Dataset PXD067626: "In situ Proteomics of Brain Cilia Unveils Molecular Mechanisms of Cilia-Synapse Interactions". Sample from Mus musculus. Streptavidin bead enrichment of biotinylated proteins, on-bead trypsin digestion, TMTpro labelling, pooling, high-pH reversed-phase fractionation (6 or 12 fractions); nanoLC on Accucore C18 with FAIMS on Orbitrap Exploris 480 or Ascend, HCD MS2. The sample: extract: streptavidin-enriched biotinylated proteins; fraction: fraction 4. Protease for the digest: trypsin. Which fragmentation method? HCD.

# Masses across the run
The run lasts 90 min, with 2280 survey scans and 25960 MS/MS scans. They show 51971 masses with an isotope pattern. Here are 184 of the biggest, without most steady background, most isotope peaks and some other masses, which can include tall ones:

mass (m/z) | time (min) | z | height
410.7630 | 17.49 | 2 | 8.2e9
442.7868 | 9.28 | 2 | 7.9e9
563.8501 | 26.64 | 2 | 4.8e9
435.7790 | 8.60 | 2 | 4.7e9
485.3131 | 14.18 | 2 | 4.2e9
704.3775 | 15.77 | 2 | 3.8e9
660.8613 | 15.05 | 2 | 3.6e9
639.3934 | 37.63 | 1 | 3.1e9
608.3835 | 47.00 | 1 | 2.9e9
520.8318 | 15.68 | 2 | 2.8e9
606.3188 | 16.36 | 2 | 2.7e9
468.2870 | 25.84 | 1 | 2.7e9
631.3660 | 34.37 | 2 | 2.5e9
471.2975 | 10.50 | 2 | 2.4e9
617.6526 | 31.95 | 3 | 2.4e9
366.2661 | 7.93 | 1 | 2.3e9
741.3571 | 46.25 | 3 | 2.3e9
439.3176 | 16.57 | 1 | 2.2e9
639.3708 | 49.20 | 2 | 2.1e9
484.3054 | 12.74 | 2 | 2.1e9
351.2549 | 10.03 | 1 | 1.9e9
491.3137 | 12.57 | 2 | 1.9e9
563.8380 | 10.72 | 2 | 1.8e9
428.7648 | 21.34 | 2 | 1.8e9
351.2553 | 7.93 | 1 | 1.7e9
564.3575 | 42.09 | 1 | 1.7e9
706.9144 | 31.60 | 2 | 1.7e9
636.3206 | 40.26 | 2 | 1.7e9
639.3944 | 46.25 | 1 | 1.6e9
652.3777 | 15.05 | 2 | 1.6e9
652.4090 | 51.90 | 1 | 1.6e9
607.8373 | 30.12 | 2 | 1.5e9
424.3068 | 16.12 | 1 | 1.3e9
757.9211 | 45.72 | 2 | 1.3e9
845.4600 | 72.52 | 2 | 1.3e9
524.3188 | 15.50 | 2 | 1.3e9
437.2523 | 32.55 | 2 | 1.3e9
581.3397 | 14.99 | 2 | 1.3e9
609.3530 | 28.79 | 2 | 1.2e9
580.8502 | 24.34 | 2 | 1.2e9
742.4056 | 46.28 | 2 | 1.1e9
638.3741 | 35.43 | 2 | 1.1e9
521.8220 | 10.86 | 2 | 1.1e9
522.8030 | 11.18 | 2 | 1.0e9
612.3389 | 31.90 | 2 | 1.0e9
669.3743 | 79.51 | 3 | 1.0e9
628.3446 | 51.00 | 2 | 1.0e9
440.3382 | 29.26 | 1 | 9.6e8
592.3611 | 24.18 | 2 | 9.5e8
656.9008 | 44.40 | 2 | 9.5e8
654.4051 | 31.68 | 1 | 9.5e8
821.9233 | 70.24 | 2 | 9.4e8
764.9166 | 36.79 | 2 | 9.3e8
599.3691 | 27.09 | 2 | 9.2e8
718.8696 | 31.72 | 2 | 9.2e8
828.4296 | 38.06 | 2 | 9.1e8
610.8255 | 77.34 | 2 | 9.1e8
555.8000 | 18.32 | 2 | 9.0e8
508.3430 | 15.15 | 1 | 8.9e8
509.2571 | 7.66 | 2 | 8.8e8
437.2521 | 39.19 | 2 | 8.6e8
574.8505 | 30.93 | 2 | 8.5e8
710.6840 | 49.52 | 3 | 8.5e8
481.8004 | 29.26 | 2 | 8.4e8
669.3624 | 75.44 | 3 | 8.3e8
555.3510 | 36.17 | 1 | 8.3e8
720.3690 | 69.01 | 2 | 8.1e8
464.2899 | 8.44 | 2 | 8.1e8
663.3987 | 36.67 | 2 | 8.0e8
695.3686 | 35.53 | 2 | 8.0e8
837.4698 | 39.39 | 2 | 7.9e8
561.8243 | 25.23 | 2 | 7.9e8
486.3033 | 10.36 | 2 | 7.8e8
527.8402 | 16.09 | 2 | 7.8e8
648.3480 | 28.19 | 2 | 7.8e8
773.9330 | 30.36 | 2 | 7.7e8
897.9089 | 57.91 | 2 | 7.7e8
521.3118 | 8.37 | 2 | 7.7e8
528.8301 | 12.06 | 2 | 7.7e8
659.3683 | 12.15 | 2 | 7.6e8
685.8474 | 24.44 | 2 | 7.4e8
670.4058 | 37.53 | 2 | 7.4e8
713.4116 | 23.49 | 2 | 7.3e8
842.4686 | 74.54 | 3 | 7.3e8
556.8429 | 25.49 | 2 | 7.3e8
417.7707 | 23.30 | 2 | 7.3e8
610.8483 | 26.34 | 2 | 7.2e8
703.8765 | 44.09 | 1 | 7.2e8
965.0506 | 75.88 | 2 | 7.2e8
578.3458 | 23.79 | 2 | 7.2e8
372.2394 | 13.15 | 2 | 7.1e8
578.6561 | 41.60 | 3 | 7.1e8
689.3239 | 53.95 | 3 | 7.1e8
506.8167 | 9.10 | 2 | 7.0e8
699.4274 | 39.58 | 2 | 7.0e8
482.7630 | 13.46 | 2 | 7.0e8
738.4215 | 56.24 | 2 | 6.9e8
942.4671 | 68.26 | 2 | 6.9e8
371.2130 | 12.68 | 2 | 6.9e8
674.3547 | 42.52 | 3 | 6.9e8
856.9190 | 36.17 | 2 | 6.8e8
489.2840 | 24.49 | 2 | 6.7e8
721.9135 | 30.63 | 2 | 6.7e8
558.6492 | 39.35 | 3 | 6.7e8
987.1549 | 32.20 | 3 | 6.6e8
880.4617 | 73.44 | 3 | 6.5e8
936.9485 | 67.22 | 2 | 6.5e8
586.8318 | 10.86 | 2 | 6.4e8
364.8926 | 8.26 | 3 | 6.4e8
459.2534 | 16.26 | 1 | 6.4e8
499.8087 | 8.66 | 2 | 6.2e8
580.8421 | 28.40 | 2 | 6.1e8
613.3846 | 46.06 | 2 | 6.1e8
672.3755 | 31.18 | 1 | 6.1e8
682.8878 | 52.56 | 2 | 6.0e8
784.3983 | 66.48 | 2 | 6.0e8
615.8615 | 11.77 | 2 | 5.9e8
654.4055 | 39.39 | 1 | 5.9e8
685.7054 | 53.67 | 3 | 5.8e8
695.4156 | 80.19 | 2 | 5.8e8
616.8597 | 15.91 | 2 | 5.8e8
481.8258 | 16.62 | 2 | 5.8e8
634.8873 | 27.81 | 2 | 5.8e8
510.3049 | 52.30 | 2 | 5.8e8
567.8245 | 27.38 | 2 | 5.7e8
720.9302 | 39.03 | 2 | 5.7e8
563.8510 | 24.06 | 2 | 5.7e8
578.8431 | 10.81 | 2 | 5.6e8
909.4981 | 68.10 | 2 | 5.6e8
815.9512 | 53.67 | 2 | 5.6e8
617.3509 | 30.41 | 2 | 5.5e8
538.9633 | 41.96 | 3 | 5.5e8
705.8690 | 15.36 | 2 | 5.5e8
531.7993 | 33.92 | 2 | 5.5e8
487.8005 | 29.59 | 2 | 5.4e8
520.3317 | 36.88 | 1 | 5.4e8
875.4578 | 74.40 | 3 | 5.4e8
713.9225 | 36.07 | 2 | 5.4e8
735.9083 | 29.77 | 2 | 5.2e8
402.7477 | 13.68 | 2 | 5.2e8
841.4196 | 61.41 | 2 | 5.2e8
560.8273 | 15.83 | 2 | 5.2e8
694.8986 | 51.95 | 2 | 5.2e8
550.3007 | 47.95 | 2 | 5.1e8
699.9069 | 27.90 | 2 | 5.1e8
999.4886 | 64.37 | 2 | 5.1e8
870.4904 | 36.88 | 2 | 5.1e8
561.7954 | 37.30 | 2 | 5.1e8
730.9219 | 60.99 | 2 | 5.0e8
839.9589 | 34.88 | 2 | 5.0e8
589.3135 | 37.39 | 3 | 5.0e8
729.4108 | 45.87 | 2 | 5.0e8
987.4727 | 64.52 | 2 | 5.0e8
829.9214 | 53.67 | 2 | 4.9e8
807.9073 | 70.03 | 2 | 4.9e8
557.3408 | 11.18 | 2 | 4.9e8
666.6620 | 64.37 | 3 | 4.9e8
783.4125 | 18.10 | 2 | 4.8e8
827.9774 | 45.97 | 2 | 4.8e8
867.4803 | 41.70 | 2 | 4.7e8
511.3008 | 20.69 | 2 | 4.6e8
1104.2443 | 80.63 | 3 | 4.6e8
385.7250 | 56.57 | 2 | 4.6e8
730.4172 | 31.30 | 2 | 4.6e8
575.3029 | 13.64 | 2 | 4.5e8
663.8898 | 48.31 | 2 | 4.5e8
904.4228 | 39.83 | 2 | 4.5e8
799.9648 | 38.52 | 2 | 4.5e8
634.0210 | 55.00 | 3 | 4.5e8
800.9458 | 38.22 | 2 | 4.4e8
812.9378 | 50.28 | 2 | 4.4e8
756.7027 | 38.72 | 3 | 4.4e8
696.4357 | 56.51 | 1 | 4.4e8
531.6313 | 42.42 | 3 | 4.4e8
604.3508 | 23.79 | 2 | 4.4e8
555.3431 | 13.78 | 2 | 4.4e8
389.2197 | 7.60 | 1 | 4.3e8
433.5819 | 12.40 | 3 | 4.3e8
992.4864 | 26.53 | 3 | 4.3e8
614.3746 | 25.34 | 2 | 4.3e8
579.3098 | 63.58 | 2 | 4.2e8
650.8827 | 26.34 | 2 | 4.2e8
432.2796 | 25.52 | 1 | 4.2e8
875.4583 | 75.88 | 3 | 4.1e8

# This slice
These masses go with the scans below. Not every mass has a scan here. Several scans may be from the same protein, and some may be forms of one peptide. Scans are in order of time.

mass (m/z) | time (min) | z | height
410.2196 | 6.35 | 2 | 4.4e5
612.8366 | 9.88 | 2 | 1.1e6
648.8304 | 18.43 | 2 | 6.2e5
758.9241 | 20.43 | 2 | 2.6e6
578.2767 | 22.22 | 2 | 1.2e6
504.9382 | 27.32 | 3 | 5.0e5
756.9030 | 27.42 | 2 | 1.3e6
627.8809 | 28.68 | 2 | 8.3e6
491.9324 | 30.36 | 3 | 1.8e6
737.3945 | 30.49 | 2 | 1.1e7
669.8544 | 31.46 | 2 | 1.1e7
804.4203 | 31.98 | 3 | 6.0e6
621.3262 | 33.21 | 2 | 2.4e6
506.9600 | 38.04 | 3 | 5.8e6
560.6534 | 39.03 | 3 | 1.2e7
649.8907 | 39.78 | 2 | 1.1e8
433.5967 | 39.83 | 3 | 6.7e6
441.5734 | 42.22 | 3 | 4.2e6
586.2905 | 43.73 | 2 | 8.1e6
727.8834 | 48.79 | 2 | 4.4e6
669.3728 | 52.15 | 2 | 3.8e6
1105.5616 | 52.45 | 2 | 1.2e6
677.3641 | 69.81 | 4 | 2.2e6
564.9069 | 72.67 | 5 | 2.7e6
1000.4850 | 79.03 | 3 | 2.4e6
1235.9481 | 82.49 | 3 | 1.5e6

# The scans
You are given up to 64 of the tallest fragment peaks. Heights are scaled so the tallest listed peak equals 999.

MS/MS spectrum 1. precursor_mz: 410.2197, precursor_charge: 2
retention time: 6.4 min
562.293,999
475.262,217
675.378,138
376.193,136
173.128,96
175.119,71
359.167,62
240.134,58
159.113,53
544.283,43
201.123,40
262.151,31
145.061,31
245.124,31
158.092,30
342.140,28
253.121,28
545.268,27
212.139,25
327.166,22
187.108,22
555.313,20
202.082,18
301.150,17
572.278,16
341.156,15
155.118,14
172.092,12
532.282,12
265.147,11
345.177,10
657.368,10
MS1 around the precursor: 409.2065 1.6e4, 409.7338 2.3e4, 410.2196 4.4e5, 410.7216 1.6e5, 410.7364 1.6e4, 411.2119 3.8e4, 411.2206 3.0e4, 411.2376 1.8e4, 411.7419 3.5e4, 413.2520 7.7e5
Sequence: GSISVNSR
Confidence: 99%
Peaks accounted for: y1 at 175.119; y2 at 262.151; y3 at 376.193; y4 at 475.262; y5 at 562.293; y6 at 675.378; b2 at 145.061; b4 at 345.177; y1-17 at 158.092; y2-17 at 245.124; y3-17 at 359.167; y5-18 at 544.283; y5-17 at 545.268; y6-18 at 657.368; b3-18 at 240.134; b4-18 at 327.166; internal SV-28 at 159.113; internal SI-28 at 173.128; internal SV at 187.108; internal SI at 201.123; internal NS at 202.082; internal SVN at 301.150

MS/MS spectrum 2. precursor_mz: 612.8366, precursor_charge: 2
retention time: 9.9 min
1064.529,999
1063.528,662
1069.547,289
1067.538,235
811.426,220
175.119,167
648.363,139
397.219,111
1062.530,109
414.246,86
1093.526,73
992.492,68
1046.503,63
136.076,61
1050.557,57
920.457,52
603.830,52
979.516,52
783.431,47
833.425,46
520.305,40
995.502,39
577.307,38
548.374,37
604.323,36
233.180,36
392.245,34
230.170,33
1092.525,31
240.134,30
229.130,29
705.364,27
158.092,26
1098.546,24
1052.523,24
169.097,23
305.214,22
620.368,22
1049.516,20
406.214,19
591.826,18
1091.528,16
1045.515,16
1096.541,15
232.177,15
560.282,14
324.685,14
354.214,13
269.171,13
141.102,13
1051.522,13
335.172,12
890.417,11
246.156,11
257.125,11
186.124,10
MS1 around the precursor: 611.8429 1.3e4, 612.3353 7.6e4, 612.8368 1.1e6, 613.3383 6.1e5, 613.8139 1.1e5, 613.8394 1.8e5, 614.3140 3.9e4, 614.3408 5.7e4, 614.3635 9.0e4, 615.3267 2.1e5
Sequence: (tmtpro)-SQQYPAAR
Confidence: 99%
Peaks accounted for: y1 at 175.119; y2 at 246.156; y4 at 414.246; y5 at 577.307; y6 at 705.364; y7 at 833.425; b1 at 392.245; b2 at 520.305; b3 at 648.363; b4 at 811.426; b6 at 979.516; b7 at 1050.557; y1-17 at 158.092; y2-17 at 229.130; y4-17 at 397.219; y5-17 at 560.282; a3 at 620.368; a4 at 783.431; precursor-18^2+ at 603.830; precursor-17^2+ at 604.323; internal PAA at 240.134; imm Y at 136.076; cleaved tag at 305.214

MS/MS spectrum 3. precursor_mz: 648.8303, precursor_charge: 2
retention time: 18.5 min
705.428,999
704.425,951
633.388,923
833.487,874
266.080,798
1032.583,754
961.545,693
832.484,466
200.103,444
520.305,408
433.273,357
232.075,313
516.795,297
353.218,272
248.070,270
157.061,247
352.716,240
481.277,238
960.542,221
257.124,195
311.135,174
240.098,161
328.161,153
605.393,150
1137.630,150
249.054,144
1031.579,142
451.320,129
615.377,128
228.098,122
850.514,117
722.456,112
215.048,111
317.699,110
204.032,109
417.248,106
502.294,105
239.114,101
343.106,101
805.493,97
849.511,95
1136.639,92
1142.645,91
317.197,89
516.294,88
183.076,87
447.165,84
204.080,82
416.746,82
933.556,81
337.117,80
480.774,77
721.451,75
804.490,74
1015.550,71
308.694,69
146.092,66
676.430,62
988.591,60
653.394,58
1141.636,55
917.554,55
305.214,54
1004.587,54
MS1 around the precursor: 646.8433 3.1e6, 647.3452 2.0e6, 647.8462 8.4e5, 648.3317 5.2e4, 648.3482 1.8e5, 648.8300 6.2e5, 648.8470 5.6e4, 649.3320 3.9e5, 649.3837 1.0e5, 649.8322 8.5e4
Sequence: (tmtpro)-QSLAQQAC(cam)S
Confidence: 99%
Peaks accounted for: y2 at 266.080; y3 at 337.117; b1 at 433.273; b2 at 520.305; b3 at 633.388; b4 at 704.425; b5 at 832.484; b6 at 960.542; b7 at 1031.579; y2-18 at 248.070; y4-18 at 447.165; b2-18 at 502.294; b3-18 at 615.377; a3 at 605.393; a4 at 676.430; a5 at 804.490; internal AQQ at 328.161; cleaved tag at 305.214

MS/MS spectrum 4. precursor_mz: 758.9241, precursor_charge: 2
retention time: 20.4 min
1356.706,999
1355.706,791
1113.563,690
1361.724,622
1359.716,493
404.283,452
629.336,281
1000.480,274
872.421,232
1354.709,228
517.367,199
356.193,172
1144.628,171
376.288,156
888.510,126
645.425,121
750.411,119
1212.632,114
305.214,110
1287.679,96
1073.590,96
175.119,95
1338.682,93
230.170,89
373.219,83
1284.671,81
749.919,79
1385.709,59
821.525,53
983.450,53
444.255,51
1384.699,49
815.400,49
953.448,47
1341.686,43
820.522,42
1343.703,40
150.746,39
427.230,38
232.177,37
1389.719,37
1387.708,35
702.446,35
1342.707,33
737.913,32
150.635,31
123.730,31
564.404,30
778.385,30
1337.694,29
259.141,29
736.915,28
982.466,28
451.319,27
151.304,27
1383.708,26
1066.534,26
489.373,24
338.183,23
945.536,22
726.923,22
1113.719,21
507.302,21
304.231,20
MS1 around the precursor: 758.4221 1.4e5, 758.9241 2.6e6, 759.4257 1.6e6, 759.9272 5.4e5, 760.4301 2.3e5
Sequence: (tmtpro)-VIQGGEGQAPTR
Confidence: 99%
Peaks accounted for: y1 at 175.119; y3 at 373.219; y4 at 444.255; y6 at 629.336; y8 at 815.400; y9 at 872.421; y10 at 1000.480; y11 at 1113.563; b1 at 404.283; b2 at 517.367; b3 at 645.425; b4 at 702.446; b6 at 888.510; b7 at 945.536; b8 at 1073.590; b9 at 1144.628; y2-17 at 259.141; y3-17 at 356.193; y4-17 at 427.230; y10-18 at 982.466; y10-17 at 983.450; a1 at 376.288; a2 at 489.373; precursor-18^2+ at 749.919; precursor-17^2+ at 750.411; cleaved tag at 305.214

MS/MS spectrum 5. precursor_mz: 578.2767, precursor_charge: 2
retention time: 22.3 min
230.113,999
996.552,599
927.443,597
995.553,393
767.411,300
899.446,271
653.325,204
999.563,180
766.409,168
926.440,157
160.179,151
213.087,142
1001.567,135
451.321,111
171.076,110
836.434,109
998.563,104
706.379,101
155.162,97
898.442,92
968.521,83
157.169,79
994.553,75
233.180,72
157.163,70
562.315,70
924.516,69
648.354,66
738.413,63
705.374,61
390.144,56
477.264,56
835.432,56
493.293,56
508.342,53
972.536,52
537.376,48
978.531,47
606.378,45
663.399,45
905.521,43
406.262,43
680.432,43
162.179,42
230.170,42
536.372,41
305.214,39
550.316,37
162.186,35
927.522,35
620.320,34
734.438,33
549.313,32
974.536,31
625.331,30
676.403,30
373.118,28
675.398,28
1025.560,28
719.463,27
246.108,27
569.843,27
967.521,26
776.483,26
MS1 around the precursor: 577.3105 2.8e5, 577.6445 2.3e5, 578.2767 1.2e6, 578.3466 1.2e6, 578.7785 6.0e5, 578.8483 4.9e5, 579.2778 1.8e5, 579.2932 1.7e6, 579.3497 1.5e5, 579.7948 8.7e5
Sequence: (tmtpro)-TSC(cam)LC(cam)PN
Confidence: 95%
Peaks accounted for: y2 at 230.113; y3 at 390.144; b1 at 406.262; b2 at 493.293; b3 at 653.325; b4 at 766.409; b5 at 926.440; y2-17 at 213.087; y3-17 at 373.118; a3 at 625.331; a4 at 738.413; a5 at 898.442; cleaved tag at 305.214

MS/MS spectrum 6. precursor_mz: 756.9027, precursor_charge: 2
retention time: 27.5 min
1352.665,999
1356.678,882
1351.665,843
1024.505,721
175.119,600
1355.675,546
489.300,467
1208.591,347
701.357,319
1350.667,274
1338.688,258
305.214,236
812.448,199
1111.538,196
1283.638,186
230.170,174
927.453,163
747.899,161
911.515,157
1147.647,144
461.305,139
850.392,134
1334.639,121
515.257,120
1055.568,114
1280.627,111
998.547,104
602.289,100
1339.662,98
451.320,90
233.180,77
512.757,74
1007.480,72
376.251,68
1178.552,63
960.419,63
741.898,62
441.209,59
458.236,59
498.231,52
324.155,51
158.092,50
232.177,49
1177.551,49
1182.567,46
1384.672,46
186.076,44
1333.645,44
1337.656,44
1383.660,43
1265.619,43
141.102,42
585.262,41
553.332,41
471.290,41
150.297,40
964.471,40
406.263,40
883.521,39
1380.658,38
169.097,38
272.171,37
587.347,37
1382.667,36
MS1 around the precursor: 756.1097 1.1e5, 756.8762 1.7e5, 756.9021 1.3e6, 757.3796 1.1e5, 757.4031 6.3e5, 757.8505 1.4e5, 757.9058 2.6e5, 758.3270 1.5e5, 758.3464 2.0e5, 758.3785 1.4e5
Sequence: (tmtpro)-PSPPEVSGPADR
Confidence: 99%
Peaks accounted for: y1 at 175.119; y4 at 458.236; y5 at 515.257; y6 at 602.289; y7 at 701.357; y9 at 927.453; y10 at 1024.505; y10^2+ at 512.757; y11 at 1111.538; b2 at 489.300; b5 at 812.448; b6 at 911.515; b7 at 998.547; b8 at 1055.568; b11 at 1338.688; y1-17 at 158.092; y4-17 at 441.209; y5-17 at 498.231; y6-17 at 585.262; y10-17 at 1007.480; b2-18 at 471.290; a2 at 461.305; a6 at 883.521; precursor-18^2+ at 747.899; internal PPE at 324.155; cleaved tag at 305.214

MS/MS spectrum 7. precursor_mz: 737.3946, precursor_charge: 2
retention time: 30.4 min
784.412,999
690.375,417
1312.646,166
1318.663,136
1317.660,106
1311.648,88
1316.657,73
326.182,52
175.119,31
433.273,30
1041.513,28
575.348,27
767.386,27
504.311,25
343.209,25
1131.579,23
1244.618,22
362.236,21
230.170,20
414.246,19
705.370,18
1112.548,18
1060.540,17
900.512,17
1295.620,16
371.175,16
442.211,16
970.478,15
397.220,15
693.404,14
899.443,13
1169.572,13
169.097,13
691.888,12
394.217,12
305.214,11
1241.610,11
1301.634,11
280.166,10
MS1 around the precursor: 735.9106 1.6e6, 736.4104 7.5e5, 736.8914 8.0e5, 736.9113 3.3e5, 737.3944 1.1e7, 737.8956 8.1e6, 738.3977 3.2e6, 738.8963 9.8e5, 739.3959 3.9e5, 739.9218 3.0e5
Sequence: (tmtpro)-GAAADPLC(cam)APAR
Confidence: 99%
Peaks accounted for: y1 at 175.119; y3 at 343.209; y4 at 414.246; y7 at 784.412; y8 at 899.443; y9 at 970.478; y10 at 1041.513; y11 at 1112.548; b1 at 362.236; b2 at 433.273; b3 at 504.311; b4 at 575.348; b5 at 690.375; b7 at 900.512; b8 at 1060.540; b9 at 1131.579; y3-17 at 326.182; y4-17 at 397.220; y7-17 at 767.386; internal AP at 169.097; internal PLC(cam) at 371.175; internal PLC(cam)A at 442.211; cleaved tag at 305.214

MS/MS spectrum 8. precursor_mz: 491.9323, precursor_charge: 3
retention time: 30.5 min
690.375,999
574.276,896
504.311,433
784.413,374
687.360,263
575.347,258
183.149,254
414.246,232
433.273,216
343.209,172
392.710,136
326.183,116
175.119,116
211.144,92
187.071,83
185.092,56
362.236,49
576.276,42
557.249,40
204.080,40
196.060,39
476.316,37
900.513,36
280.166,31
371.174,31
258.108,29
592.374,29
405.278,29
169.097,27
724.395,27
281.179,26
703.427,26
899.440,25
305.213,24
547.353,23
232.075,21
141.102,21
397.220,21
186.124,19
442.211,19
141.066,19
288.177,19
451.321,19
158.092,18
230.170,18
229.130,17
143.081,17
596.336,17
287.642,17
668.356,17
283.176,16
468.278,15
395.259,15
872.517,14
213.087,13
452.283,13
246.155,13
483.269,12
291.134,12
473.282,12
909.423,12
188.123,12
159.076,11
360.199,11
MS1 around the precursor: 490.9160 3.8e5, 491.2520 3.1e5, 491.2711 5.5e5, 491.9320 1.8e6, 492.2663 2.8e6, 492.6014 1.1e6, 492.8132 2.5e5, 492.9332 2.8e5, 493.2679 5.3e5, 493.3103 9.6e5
Same neutral mass as scan 7, in a different charge state and at about the same time. Shared peaks include scan 7's b4, b5, b7, y1, y3, y4, y7 and y8.
Sequence: (tmtpro)-GAAADPLC(cam)APAR
Confidence: 99%
Peaks accounted for: y1 at 175.119; y2 at 246.155; y3 at 343.209; y4 at 414.246; y5 at 574.276; y5^2+ at 287.642; y6 at 687.360; y7 at 784.413; y7^2+ at 392.710; y8 at 899.440; b1 at 362.236; b2 at 433.273; b3 at 504.311; b4 at 575.347; b5 at 690.375; b7 at 900.513; y1-17 at 158.092; y2-17 at 229.130; y3-17 at 326.183; y4-17 at 397.220; y5-17 at 557.249; a2 at 405.278; a3 at 476.316; a4 at 547.353; a7 at 872.517; internal AP-28 at 141.102; internal AA at 143.081; internal AD-28 at 159.076; internal AP at 169.097; internal PL-28 at 183.149; internal DP-28 at 185.092; internal AD at 187.071; internal C(cam)A-28 at 204.080; internal PL at 211.144; internal DP at 213.087; internal C(cam)A at 232.075; internal AAD at 258.108; internal PLC(cam) at 371.174; internal PLC(cam)A at 442.211; cleaved tag at 305.213

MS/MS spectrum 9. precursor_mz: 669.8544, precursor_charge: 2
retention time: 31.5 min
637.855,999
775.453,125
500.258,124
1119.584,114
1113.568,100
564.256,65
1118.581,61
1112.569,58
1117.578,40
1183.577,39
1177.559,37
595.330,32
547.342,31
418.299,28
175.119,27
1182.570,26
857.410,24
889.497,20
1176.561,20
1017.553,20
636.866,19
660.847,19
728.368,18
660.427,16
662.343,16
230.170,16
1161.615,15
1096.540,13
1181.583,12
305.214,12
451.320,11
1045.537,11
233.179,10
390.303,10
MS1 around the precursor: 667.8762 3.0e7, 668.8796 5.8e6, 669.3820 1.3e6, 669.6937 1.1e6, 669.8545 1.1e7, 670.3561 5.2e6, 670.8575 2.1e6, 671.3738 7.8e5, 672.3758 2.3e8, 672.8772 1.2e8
Sequence: (tmtpro)-LELDGGQM(ox)R
Confidence: 99%
Peaks accounted for: y1 at 175.119; y5 at 564.256; b1 at 418.299; b2 at 547.342; b3 at 660.427; b4 at 775.453; b6 at 889.497; b7 at 1017.553; y5-64 at 500.258; y7-64 at 728.368; y8-64 at 857.410; a1 at 390.303; precursor-64^2+ at 637.855; precursor-18^2+ at 660.847; cleaved tag at 305.214

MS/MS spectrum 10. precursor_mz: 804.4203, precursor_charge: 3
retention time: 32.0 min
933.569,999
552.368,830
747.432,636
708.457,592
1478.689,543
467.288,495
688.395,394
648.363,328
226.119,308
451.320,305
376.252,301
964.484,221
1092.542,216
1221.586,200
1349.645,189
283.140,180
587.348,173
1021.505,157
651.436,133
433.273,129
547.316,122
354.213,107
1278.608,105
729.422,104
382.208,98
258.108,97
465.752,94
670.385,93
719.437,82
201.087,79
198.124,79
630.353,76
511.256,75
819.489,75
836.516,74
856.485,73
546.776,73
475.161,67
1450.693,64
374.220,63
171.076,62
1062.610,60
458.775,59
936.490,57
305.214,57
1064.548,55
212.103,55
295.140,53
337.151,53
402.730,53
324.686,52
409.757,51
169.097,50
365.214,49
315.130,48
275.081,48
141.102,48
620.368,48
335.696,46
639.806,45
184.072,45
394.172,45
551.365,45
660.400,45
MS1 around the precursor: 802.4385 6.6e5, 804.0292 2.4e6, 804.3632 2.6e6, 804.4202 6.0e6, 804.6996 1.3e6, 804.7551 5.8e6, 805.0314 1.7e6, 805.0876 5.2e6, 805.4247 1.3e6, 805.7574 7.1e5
Sequence: (tmtpro)-QNTVGC(cam)GAEGAEPQGVTK(tmtpro)
Confidence: 99%
Peaks accounted for: y1 at 451.320; y2 at 552.368; y3 at 651.436; y4 at 708.457; y5 at 836.516; y6 at 933.569; y6^2+ at 467.288; y7 at 1062.610; b1 at 433.273; b2 at 547.316; b3 at 648.363; b4 at 747.432; b6 at 964.484; b7 at 1021.505; b8 at 1092.542; b9 at 1221.586; b10 at 1278.608; b11 at 1349.645; b12 at 1478.689; y5-17 at 819.489; y5-18^2+ at 409.757; y6-17^2+ at 458.775; b3-18 at 630.353; b4-18 at 729.422; a3 at 620.368; a4 at 719.437; a6 at 936.490; a8 at 1064.548; a12 at 1450.693; internal PQ-28 at 198.124; internal AE at 201.087; internal PQ at 226.119; internal GAE at 258.108; internal GC(cam)G at 275.081; internal PQG at 283.140; internal GAEG at 315.130; internal PQGV at 382.208; cleaved tag at 305.214

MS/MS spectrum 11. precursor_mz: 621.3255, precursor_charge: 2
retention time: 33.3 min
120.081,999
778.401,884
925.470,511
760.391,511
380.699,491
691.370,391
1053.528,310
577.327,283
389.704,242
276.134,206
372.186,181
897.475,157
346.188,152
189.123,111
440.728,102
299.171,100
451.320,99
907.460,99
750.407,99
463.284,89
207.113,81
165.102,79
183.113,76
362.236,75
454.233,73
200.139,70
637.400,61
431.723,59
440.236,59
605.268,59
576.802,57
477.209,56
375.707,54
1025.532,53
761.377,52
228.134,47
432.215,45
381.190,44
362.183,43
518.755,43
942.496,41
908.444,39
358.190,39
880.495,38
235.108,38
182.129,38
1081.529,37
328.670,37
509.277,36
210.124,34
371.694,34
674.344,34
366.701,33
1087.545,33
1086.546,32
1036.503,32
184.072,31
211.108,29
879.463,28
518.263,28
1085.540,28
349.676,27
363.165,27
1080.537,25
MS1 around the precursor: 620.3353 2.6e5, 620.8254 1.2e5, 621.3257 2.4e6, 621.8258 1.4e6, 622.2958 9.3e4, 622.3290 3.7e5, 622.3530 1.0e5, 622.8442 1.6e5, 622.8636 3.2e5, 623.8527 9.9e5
Sequence: (tmtpro)-GTNNSFQVA
Confidence: 99%
Peaks accounted for: y2 at 189.123; b1 at 362.236; b2 at 463.284; b3 at 577.327; b4 at 691.370; b5 at 778.401; b6 at 925.470; b7 at 1053.528; y3-18 at 299.171; b4-17 at 674.344; b5-18 at 760.391; b5-17 at 761.377; b6-18 at 907.460; b6-17 at 908.444; b7-17 at 1036.503; a5 at 750.407; a6 at 897.475; a7 at 1025.532; internal QV-28 at 200.139; internal SF-28 at 207.113; internal QV at 228.134; internal SF at 235.108; internal FQ at 276.134; internal SFQ at 363.165; internal NSFQ at 477.209; imm F at 120.081

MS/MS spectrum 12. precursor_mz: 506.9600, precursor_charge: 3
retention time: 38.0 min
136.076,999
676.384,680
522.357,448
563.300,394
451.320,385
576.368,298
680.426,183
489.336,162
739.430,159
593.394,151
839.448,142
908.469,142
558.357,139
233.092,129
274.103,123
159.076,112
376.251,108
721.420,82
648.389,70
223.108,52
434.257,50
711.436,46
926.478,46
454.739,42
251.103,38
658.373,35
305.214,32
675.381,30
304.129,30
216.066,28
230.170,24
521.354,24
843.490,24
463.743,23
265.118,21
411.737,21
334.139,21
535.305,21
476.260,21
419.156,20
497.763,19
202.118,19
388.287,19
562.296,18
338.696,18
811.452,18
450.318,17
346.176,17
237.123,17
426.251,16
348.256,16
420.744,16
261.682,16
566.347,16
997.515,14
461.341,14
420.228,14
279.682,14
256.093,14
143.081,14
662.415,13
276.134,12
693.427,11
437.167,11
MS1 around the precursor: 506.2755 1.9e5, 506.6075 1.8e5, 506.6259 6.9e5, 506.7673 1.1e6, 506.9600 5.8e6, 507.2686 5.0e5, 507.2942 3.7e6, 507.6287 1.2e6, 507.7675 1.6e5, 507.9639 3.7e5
Sequence: (tmtpro)-EEIYSAAK(tmtpro)
Confidence: 99%
Peaks accounted for: y1 at 451.320; y2 at 522.357; y2^2+ at 261.682; y3 at 593.394; y4 at 680.426; y5 at 843.490; b1 at 434.257; b2 at 563.300; b3 at 676.384; b4 at 839.448; b5 at 926.478; b6 at 997.515; y3-17 at 576.368; y4-18 at 662.415; b3-18 at 658.373; b5-18 at 908.469; a2 at 535.305; a3 at 648.389; a4 at 811.452; internal AA at 143.081; internal SA at 159.076; internal YS-28 at 223.108; internal YS-18 at 233.092; internal YS at 251.103; imm Y at 136.076; cleaved tag at 305.214

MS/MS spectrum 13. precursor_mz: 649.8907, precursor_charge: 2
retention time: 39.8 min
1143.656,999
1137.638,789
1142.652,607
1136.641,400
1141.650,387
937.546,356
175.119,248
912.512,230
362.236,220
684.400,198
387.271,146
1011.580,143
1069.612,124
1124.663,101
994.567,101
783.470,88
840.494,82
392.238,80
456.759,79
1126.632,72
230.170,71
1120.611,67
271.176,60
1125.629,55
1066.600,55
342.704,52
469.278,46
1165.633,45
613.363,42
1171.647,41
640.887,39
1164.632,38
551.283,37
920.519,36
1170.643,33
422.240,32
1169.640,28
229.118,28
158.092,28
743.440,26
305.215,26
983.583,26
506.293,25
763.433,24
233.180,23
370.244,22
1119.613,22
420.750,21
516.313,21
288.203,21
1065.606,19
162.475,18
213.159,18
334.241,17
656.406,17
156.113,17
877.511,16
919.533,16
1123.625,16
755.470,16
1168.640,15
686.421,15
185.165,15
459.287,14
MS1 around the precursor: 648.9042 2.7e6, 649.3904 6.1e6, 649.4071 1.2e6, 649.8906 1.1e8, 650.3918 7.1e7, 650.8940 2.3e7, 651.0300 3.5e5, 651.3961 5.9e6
Sequence: (tmtpro)-GPPGAVEVIR
Confidence: 99%
Peaks accounted for: y1 at 175.119; y2 at 288.203; y3 at 387.271; y4 at 516.313; y6 at 686.421; y7 at 743.440; y8 at 840.494; y8^2+ at 420.750; y9 at 937.546; y9^2+ at 469.278; b1 at 362.236; b2 at 459.287; b4 at 613.363; b5 at 684.400; b6 at 783.470; b7 at 912.512; b8 at 1011.580; b9 at 1124.663; y1-17 at 158.092; y2-17 at 271.176; y3-17 at 370.244; y9-18 at 919.533; y9-17 at 920.519; a1 at 334.241; a5 at 656.406; a6 at 755.470; a8 at 983.583; precursor-18^2+ at 640.887; internal PPGAV at 422.240; internal PPGAVE at 551.283; cleaved tag at 305.215

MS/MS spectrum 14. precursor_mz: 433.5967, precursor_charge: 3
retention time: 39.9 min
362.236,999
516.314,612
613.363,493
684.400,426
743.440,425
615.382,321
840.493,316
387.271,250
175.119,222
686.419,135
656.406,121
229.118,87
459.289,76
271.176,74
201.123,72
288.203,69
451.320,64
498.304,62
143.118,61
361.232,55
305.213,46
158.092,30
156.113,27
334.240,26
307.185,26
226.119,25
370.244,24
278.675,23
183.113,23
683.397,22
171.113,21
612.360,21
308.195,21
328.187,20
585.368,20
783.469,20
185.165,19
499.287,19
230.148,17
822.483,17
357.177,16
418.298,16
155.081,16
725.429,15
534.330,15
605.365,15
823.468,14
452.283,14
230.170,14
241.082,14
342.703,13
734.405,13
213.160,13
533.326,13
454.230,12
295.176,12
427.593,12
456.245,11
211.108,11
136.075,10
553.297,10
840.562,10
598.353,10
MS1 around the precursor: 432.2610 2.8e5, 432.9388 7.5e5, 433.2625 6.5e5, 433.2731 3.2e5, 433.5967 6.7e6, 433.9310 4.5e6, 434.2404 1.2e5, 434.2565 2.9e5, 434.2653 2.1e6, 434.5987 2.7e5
Same neutral mass as scan 13, in a different charge state and at about the same time. The peaks in common include that scan's b6, y1, y2, y3, y4, y6, y7 and y8.
Sequence: (tmtpro)-GPPGAVEVIR
Confidence: 99%
Peaks accounted for: y1 at 175.119; y2 at 288.203; y3 at 387.271; y4 at 516.314; y5 at 615.382; y5^2+ at 308.195; y6 at 686.419; y7 at 743.440; y8 at 840.493; b1 at 362.236; b2 at 459.289; b4 at 613.363; b5 at 684.400; b6 at 783.469; y1-17 at 158.092; y2-17 at 271.176; y3-17 at 370.244; y4-18 at 498.304; y4-17 at 499.287; y5-17 at 598.353; y7-18 at 725.429; y8-18 at 822.483; y8-17 at 823.468; a1 at 334.240; a4 at 585.368; a5 at 656.406; precursor-18^3+ at 427.593; internal AV-28 at 143.118; internal PG at 155.081; internal AV at 171.113; internal VI-28 at 185.165; internal VE-28 at 201.123; internal VE-18 at 211.108; internal VI at 213.160; internal PGA at 226.119; internal VE at 229.118; internal VEV at 328.187; internal GAVE at 357.177; internal PGAVE at 454.230; internal PGAVEV at 553.297; cleaved tag at 305.213

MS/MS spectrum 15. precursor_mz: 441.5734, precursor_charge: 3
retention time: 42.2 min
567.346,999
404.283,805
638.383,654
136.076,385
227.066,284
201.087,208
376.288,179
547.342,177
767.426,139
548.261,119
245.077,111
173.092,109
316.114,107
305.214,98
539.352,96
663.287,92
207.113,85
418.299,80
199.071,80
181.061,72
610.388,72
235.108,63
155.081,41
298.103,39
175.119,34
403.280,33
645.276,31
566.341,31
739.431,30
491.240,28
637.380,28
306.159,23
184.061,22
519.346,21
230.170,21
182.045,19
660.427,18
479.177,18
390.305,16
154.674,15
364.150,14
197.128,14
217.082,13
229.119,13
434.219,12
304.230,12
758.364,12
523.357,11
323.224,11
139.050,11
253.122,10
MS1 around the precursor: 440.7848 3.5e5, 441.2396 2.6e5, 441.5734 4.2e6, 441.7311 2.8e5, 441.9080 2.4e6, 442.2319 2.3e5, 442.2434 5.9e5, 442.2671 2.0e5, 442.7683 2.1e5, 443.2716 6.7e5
Relative to scan 9, the neutral mass is about 16.00 Da lighter. Recurring here: scan 9's b1, b2, b3 and y1. Shifted by that mass: scan 9's y5 to 548.261.
Sequence: (tmtpro)-LELDGGQMR
Confidence: 90%
Peaks accounted for: y1 at 175.119; y2 at 306.159; y3 at 434.219; y4 at 491.240; y5 at 548.261; y6 at 663.287; b1 at 418.299; b2 at 547.342; b3 at 660.427; y6-18 at 645.276; y7-18 at 758.364; a1 at 390.305; a2 at 519.346; cleaved tag at 305.214

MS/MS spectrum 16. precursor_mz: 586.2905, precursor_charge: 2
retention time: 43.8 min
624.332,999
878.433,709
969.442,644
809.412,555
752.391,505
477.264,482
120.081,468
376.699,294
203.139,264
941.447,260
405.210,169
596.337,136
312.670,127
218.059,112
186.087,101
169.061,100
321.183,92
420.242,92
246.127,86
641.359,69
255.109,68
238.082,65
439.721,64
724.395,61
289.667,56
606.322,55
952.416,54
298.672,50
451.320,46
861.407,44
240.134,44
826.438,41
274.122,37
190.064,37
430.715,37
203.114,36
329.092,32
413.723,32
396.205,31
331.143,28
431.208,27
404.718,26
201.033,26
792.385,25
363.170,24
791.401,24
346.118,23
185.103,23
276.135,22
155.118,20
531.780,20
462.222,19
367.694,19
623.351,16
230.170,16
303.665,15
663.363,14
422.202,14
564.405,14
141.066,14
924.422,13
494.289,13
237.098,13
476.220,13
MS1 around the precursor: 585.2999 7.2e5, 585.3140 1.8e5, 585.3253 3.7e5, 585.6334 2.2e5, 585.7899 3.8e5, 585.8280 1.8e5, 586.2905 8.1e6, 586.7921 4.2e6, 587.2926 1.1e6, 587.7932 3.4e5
Sequence: (tmtpro)-DGFQGC(cam)LA
Confidence: 99%
Peaks accounted for: y2 at 203.139; y3 at 363.170; b1 at 420.242; b2 at 477.264; b3 at 624.332; b4 at 752.391; b5 at 809.412; b6 at 969.442; b3-18 at 606.322; b5-18 at 791.401; b5-17 at 792.385; b6-17 at 952.416; a3 at 596.337; a4 at 724.395; a6 at 941.447; internal QG at 186.087; internal GC(cam)-28 at 190.064; internal GC(cam) at 218.059; internal C(cam)L-28 at 246.127; internal C(cam)L at 274.122; internal FQ at 276.135; internal GC(cam)L at 331.143; internal QGC(cam) at 346.118; imm F at 120.081

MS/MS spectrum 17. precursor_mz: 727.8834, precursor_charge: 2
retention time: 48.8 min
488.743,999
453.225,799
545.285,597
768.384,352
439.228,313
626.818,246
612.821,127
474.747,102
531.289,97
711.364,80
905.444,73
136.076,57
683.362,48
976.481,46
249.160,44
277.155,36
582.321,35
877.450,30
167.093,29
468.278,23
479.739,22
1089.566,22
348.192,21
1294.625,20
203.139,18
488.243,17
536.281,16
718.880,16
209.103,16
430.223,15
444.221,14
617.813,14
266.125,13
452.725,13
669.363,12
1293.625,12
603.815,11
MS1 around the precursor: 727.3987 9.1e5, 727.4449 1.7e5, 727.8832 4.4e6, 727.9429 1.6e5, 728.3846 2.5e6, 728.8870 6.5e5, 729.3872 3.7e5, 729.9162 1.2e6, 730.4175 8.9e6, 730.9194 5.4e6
Sequence: (tmtpro)-YNEGHALYLA
Confidence: 99%
Peaks accounted for: y2 at 203.139; b1 at 468.278; b2 at 582.321; b3 at 711.364; b4 at 768.384; b5 at 905.444; b5^2+ at 453.225; b6 at 976.481; b6^2+ at 488.743; b7 at 1089.566; b7^2+ at 545.285; b8^2+ at 626.818; b9^2+ at 683.362; y3-18 at 348.192; b5-18^2+ at 444.221; b6-18^2+ at 479.739; b7-18^2+ at 536.281; b8-18^2+ at 617.813; a5 at 877.450; precursor-18^2+ at 718.880; internal HA at 209.103; internal LY-28 at 249.160; internal GHA at 266.125; internal LY at 277.155; imm Y at 136.076

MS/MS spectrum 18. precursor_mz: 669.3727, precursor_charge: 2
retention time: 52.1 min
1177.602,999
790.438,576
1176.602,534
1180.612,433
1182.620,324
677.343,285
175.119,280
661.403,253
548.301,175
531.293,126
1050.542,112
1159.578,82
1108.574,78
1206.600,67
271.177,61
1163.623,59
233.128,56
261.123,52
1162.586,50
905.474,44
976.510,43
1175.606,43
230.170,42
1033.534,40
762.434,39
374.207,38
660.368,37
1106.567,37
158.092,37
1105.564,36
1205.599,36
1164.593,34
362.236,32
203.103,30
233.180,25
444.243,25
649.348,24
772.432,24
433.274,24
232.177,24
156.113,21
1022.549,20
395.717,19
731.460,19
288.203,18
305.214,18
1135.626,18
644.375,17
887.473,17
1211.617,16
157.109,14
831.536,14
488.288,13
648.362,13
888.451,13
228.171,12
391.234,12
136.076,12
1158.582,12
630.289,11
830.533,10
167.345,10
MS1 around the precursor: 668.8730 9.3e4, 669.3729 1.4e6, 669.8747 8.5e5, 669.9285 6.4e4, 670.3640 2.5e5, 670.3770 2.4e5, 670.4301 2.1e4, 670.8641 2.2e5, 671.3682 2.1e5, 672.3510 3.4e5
Sequence: (tmtpro)-GADELPYLR
Confidence: 99%
Peaks accounted for: y1 at 175.119; y2 at 288.203; y5 at 661.403; y7 at 905.474; y8 at 976.510; b1 at 362.236; b2 at 433.274; b3 at 548.301; b4 at 677.343; b6 at 887.473; b7 at 1050.542; b8 at 1163.623; y1-18 at 157.109; y1-17 at 158.092; y2-17 at 271.177; y4-17 at 531.293; y5-17 at 644.375; y6-18 at 772.432; y7-17 at 888.451; a4 at 649.348; a7 at 1022.549; a8 at 1135.626; precursor-18^2+ at 660.368; internal PY-28 at 233.128; internal PY at 261.123; internal LPY at 374.207; imm Y at 136.076; cleaved tag at 305.214

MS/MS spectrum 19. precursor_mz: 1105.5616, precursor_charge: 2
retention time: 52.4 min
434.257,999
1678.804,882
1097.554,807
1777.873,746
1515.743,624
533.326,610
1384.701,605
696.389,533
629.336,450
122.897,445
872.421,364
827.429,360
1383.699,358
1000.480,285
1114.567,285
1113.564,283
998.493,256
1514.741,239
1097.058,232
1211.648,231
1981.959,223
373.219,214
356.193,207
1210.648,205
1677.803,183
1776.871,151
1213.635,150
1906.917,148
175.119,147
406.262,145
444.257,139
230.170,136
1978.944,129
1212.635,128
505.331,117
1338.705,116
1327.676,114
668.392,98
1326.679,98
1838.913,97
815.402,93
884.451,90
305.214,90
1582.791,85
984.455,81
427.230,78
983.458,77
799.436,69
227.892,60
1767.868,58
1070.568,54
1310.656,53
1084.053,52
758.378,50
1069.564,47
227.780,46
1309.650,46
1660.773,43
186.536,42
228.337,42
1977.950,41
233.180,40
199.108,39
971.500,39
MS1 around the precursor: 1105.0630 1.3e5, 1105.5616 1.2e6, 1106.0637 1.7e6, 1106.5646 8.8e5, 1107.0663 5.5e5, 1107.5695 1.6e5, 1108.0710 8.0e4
Relative to scan 4, this peptide measures about 693.27 Da heavier. The peaks in common include scan 4's y1, y3, y4, y6, y8, y9, y10 and y11. Moved by the same mass: that scan's b1 to 1097.554 (b7 here), b2 to 1210.648 (b8 here), b3 to 1338.705 (b9 here).
Sequence: (tmtpro)-EVYMGNVIQGGEGQAPTR
Confidence: 99%
Peaks accounted for: y1 at 175.119; y3 at 373.219; y4 at 444.257; y6 at 629.336; y7 at 758.378; y8 at 815.402; y9 at 872.421; y10 at 1000.480; y11 at 1113.564; y12 at 1212.635; y13 at 1326.679; y14 at 1383.699; y15 at 1514.741; y16 at 1677.803; y17 at 1776.871; b1 at 434.257; b2 at 533.326; b3 at 696.389; b4 at 827.429; b5 at 884.451; b6 at 998.493; b7 at 1097.554; b8 at 1210.648; b9 at 1338.705; y3-17 at 356.193; y4-17 at 427.230; y10-17 at 983.458; y13-17 at 1309.650; y16-17 at 1660.773; a1 at 406.262; a2 at 505.331; a3 at 668.392; a4 at 799.436; a7 at 1069.564; precursor-17^2+ at 1097.058; internal PT at 199.108; cleaved tag at 305.214; y10-17 M+1 at 984.455; a7 M+1 at 1070.568; y11 M+1 at 1114.567; b8 M+1 at 1211.648; y12 M+1 at 1213.635; y13-17 M+1 at 1310.656; y13 M+1 at 1327.676

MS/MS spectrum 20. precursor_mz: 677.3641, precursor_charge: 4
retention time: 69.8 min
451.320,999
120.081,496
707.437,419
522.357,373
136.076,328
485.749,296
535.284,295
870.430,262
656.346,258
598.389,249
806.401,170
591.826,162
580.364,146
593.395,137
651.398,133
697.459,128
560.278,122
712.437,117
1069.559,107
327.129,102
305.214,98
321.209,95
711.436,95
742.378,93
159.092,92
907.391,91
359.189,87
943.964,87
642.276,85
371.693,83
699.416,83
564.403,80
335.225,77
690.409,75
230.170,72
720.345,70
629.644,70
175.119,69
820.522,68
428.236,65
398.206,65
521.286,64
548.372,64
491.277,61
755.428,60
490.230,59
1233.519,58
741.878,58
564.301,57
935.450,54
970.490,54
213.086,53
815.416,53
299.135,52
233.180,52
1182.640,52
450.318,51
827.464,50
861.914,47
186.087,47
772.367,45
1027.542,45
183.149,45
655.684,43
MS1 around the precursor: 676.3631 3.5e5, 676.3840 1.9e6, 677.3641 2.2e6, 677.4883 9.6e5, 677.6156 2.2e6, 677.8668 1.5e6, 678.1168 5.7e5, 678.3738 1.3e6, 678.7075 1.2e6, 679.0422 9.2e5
Sequence: (tmtpro)-GEHNIDVLEGNEQFINAAK(tmtpro)
Confidence: 99%
Peaks accounted for: y1 at 451.320; y2 at 522.357; y3 at 593.395; y4 at 707.437; y5 at 820.522; b2 at 491.277; b4 at 742.378; b4^2+ at 371.693; b5^2+ at 428.236; b6 at 970.490; b6^2+ at 485.749; b7 at 1069.559; b7^2+ at 535.284; b8 at 1182.640; b8^2+ at 591.826; b9^2+ at 656.346; b11^2+ at 741.878; b12^2+ at 806.401; b13^2+ at 870.430; b14^2+ at 943.964; y4-17 at 690.409; b13-17^2+ at 861.914; b14-17^2+ at 935.450; internal NA at 186.087; imm F at 120.081; cleaved tag at 305.214

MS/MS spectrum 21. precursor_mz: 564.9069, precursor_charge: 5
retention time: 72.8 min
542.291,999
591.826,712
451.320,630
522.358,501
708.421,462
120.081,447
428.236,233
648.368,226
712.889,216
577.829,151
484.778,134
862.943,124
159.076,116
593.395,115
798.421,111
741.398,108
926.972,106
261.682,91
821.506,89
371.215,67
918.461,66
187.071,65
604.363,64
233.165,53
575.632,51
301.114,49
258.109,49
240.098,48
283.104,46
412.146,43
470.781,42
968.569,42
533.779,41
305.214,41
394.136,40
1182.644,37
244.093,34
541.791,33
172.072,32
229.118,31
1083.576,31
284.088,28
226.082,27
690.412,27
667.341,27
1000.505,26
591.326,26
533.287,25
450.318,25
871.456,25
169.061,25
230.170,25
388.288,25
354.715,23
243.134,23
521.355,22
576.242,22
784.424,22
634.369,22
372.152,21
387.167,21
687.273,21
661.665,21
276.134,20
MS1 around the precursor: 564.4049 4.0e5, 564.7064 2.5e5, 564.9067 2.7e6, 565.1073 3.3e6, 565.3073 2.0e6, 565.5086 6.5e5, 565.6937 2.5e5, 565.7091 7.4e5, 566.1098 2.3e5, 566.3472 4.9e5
Against scan 20, the neutral mass is about 114.07 Da heavier. Shared peaks include scan 20's y1, y2 and y3. Shifted by that mass: scan 20's y4 to 821.506 (y5 here).
Sequence: (tmtpro)-LGEHNIDVLEGNEQFIN(deam)AAK(tmtpro)
Confidence: 99%
Peaks accounted for: y1 at 451.320; y2 at 522.358; y2^2+ at 261.682; y3 at 593.395; y4 at 708.421; y4^2+ at 354.715; y5 at 821.506; y6 at 968.569; b3 at 604.363; b4^2+ at 371.215; b5^2+ at 428.236; b6^2+ at 484.778; b7 at 1083.576; b7^2+ at 542.291; b8 at 1182.644; b8^2+ at 591.826; b9^2+ at 648.368; b10^2+ at 712.889; b11^2+ at 741.398; b12^2+ at 798.421; b13^2+ at 862.943; b14^2+ at 926.972; b15^2+ at 1000.505; y4-18 at 690.412; b7-18^2+ at 533.287; b7-17^2+ at 533.779; b14-17^2+ at 918.461; internal GE-28 at 159.076; internal GE-18 at 169.061; internal GN at 172.072; internal GE at 187.071; internal NE-18 at 226.082; internal ID at 229.118; internal EQ-18 at 240.098; internal LE at 243.134; internal NE at 244.093; internal EQ at 258.109; internal QF at 276.134; internal EGN-18 at 283.104; internal EGN at 301.114; internal NEQ at 372.152; imm F at 120.081; cleaved tag at 305.214

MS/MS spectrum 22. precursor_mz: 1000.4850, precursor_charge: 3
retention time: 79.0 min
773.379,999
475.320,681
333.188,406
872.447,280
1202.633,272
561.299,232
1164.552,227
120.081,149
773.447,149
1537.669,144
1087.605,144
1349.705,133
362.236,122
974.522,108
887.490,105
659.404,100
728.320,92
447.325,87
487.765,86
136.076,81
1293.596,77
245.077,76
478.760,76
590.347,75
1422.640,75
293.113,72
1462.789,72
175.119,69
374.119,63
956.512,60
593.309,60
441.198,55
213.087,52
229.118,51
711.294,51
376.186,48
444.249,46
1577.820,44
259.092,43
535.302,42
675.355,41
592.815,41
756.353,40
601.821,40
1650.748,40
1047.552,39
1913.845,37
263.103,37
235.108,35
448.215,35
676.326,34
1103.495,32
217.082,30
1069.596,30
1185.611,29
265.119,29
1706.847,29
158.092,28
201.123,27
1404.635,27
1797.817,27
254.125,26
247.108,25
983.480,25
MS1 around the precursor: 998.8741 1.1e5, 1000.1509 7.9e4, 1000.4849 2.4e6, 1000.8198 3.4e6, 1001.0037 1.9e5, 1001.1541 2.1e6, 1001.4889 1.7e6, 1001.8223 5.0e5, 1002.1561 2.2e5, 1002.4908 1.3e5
Sequence: (tmtpro)-GLPSNNSLDFLDEEYEVPDLDGTR
Confidence: 99%
Peaks accounted for: y1 at 175.119; y3 at 333.188; y4 at 448.215; y5 at 561.299; y6 at 676.326; y7 at 773.379; y8 at 872.447; y10 at 1164.552; y11 at 1293.596; y12 at 1422.640; y13 at 1537.669; y14 at 1650.748; y15 at 1797.817; b1 at 362.236; b2 at 475.320; b4 at 659.404; b5 at 773.447; b6 at 887.490; b7 at 974.522; b8 at 1087.605; b9 at 1202.633; b10 at 1349.705; b11 at 1462.789; b12 at 1577.820; b13 at 1706.847; y1-17 at 158.092; y7-17 at 756.353; y9-18 at 983.480; y12-18 at 1404.635; b7-18 at 956.512; b8-18 at 1069.596; b9-17 at 1185.611; a2 at 447.325; internal SL at 201.123; internal PD at 213.087; internal DE-28 at 217.082; internal LD at 229.118; internal DF-28 at 235.108; internal DE at 245.077; internal EE at 259.092; internal DF at 263.103; internal EY-28 at 265.119; internal EY at 293.113; internal DEE at 374.119; internal LDF at 376.186; internal EVPD at 441.198; imm F at 120.081; imm Y at 136.076

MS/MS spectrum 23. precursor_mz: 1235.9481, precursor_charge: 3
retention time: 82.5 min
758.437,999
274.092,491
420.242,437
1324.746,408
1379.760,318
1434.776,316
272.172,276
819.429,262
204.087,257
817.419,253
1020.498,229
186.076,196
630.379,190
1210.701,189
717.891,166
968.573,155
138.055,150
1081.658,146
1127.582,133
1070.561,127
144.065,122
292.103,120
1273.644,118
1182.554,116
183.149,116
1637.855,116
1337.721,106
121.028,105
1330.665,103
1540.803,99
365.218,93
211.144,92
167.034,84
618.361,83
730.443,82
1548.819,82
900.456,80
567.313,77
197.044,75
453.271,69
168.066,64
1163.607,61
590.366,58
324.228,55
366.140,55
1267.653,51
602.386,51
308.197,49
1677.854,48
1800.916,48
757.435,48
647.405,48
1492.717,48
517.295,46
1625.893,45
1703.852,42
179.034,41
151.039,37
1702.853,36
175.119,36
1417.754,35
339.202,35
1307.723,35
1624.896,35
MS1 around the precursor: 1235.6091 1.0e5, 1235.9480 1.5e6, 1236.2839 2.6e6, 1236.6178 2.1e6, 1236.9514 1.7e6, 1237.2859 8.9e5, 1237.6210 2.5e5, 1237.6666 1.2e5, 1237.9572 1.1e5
Sequence: (tmtpro)-DPLQPLLENPPLGPGVPT(O-HexNAc1Hex1NeuAc2)AFEPR
Confidence: 90%
Peaks accounted for: y1 at 175.119; y2 at 272.172; y7 at 817.419; y10 at 1070.561; y11 at 1127.582; y13 at 1337.721; y14 at 1434.776; y14^2+ at 717.891; y15 at 1548.819; y16 at 1677.854; b1 at 420.242; b2 at 517.295; b3 at 630.379; b4 at 758.437; b6 at 968.573; b7 at 1081.658; b8 at 1210.701; b9 at 1324.746; y14-17 at 1417.754; b9-17 at 1307.723; a3 at 602.386; a4 at 730.443; ox HexNAc fragment at 138.055; ox HexNAc fragment at 144.065; ox HexNAc-2H2O at 168.066; ox HexNAc-H2O at 186.076; ox HexNAc at 204.087; ox NeuAc-H2O at 274.092; ox NeuAc at 292.103; ox HexHexNAc at 366.140; Y0^2+ at 1379.760; internal PL-28 at 183.149; internal PL at 211.144; internal PPL at 308.197; internal PLL at 324.228; internal PLQ at 339.202; internal PPLG at 365.218; internal PLLE at 453.271; internal PLLEN at 567.313

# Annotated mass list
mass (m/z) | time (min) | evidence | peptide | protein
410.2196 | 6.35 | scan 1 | GSISVNSR | Nrxn2
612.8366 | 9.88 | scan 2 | (tmtpro)-SQQYPAAR | Pde2a
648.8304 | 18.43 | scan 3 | (tmtpro)-QSLAQQAC(cam)S | Lrsam1
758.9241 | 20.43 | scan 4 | (tmtpro)-VIQGGEGQAPTR | Acat1
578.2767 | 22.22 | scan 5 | (tmtpro)-TSC(cam)LC(cam)PN | Hsd17b11
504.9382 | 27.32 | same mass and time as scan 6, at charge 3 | (tmtpro)-PSPPEVSGPADR | Sirpa
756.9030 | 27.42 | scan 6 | (tmtpro)-PSPPEVSGPADR | Sirpa
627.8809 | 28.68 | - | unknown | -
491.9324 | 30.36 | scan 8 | (tmtpro)-GAAADPLC(cam)APAR | Nrxn2
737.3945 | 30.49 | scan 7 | (tmtpro)-GAAADPLC(cam)APAR | Nrxn2
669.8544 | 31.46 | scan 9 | (tmtpro)-LELDGGQM(ox)R | Nrxn2
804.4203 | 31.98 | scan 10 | (tmtpro)-QNTVGC(cam)GAEGAEPQGVTK(tmtpro) | Fn3k
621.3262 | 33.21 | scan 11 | (tmtpro)-GTNNSFQVA | Pde2a
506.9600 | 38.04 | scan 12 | (tmtpro)-EEIYSAAK(tmtpro) | Hsd17b11
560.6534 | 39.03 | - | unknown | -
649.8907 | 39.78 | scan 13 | (tmtpro)-GPPGAVEVIR | Nrxn2
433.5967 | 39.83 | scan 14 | (tmtpro)-GPPGAVEVIR | Nrxn2
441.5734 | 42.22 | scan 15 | (tmtpro)-LELDGGQMR | Nrxn2
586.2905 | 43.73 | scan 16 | (tmtpro)-DGFQGC(cam)LA | Nrxn2 (or a close relative)
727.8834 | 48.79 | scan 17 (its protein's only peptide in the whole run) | (tmtpro)-YNEGHALYLA | Rasgrf2 (rests on one peptide)
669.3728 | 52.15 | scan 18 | (tmtpro)-GADELPYLR | Pfkfb2
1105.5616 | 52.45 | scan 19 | (tmtpro)-EVYMGNVIQGGEGQAPTR | Acat1
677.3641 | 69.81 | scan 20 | (tmtpro)-GEHNIDVLEGNEQFINAAK(tmtpro) | Trypsin (P00761) of Sus scrofa, a contaminant
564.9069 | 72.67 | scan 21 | (tmtpro)-LGEHNIDVLEGNEQFIN(deam)AAK(tmtpro) | Trypsin (P00761) of Sus scrofa, a contaminant
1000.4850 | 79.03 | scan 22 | (tmtpro)-GLPSNNSLDFLDEEYEVPDLDGTR | Pde2a
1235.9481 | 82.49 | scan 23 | (tmtpro)-DPLQPLLENPPLGPGVPT(O-HexNAc1Hex1NeuAc2)AFEPR | Nrxn2

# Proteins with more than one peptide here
- Scans 1, 7, 8, 9, 13, 14, 15, 16 and 23: 6 peptides of Neurexin-2 (Nrxn2, E9Q7X7). These scans cover residues 199-210, 600-607, 783-791, 1060-1067, 1567-1589 and 1619-1628 of its 1710 residues. 1 of the peptides could also come from a close relative.
- Scans 2, 11 and 22: 3 peptides of cGMP-dependent 3',5'-cyclic phosphodiesterase (Pde2a, Q922S4). These scans cover residues 13-20, 701-709 and 905-928 of its 939 residues.
- Scans 4 and 19: 2 peptides of Acetyl-CoA acetyltransferase, mitochondrial (Acat1, Q8QZT1). These scans cover residues 85-102 of its 424 residues.
- Scans 5 and 12: 2 peptides of Estradiol 17-beta-dehydrogenase 11 (Hsd17b11, Q9EQ06). These scans cover residues 98-105 and 213-219 of its 298 residues.
- Scans 20 and 21: 2 peptides of Trypsin (P00761, Sus scrofa), a common contaminant. These scans cover residues 58-77 of its 231 residues.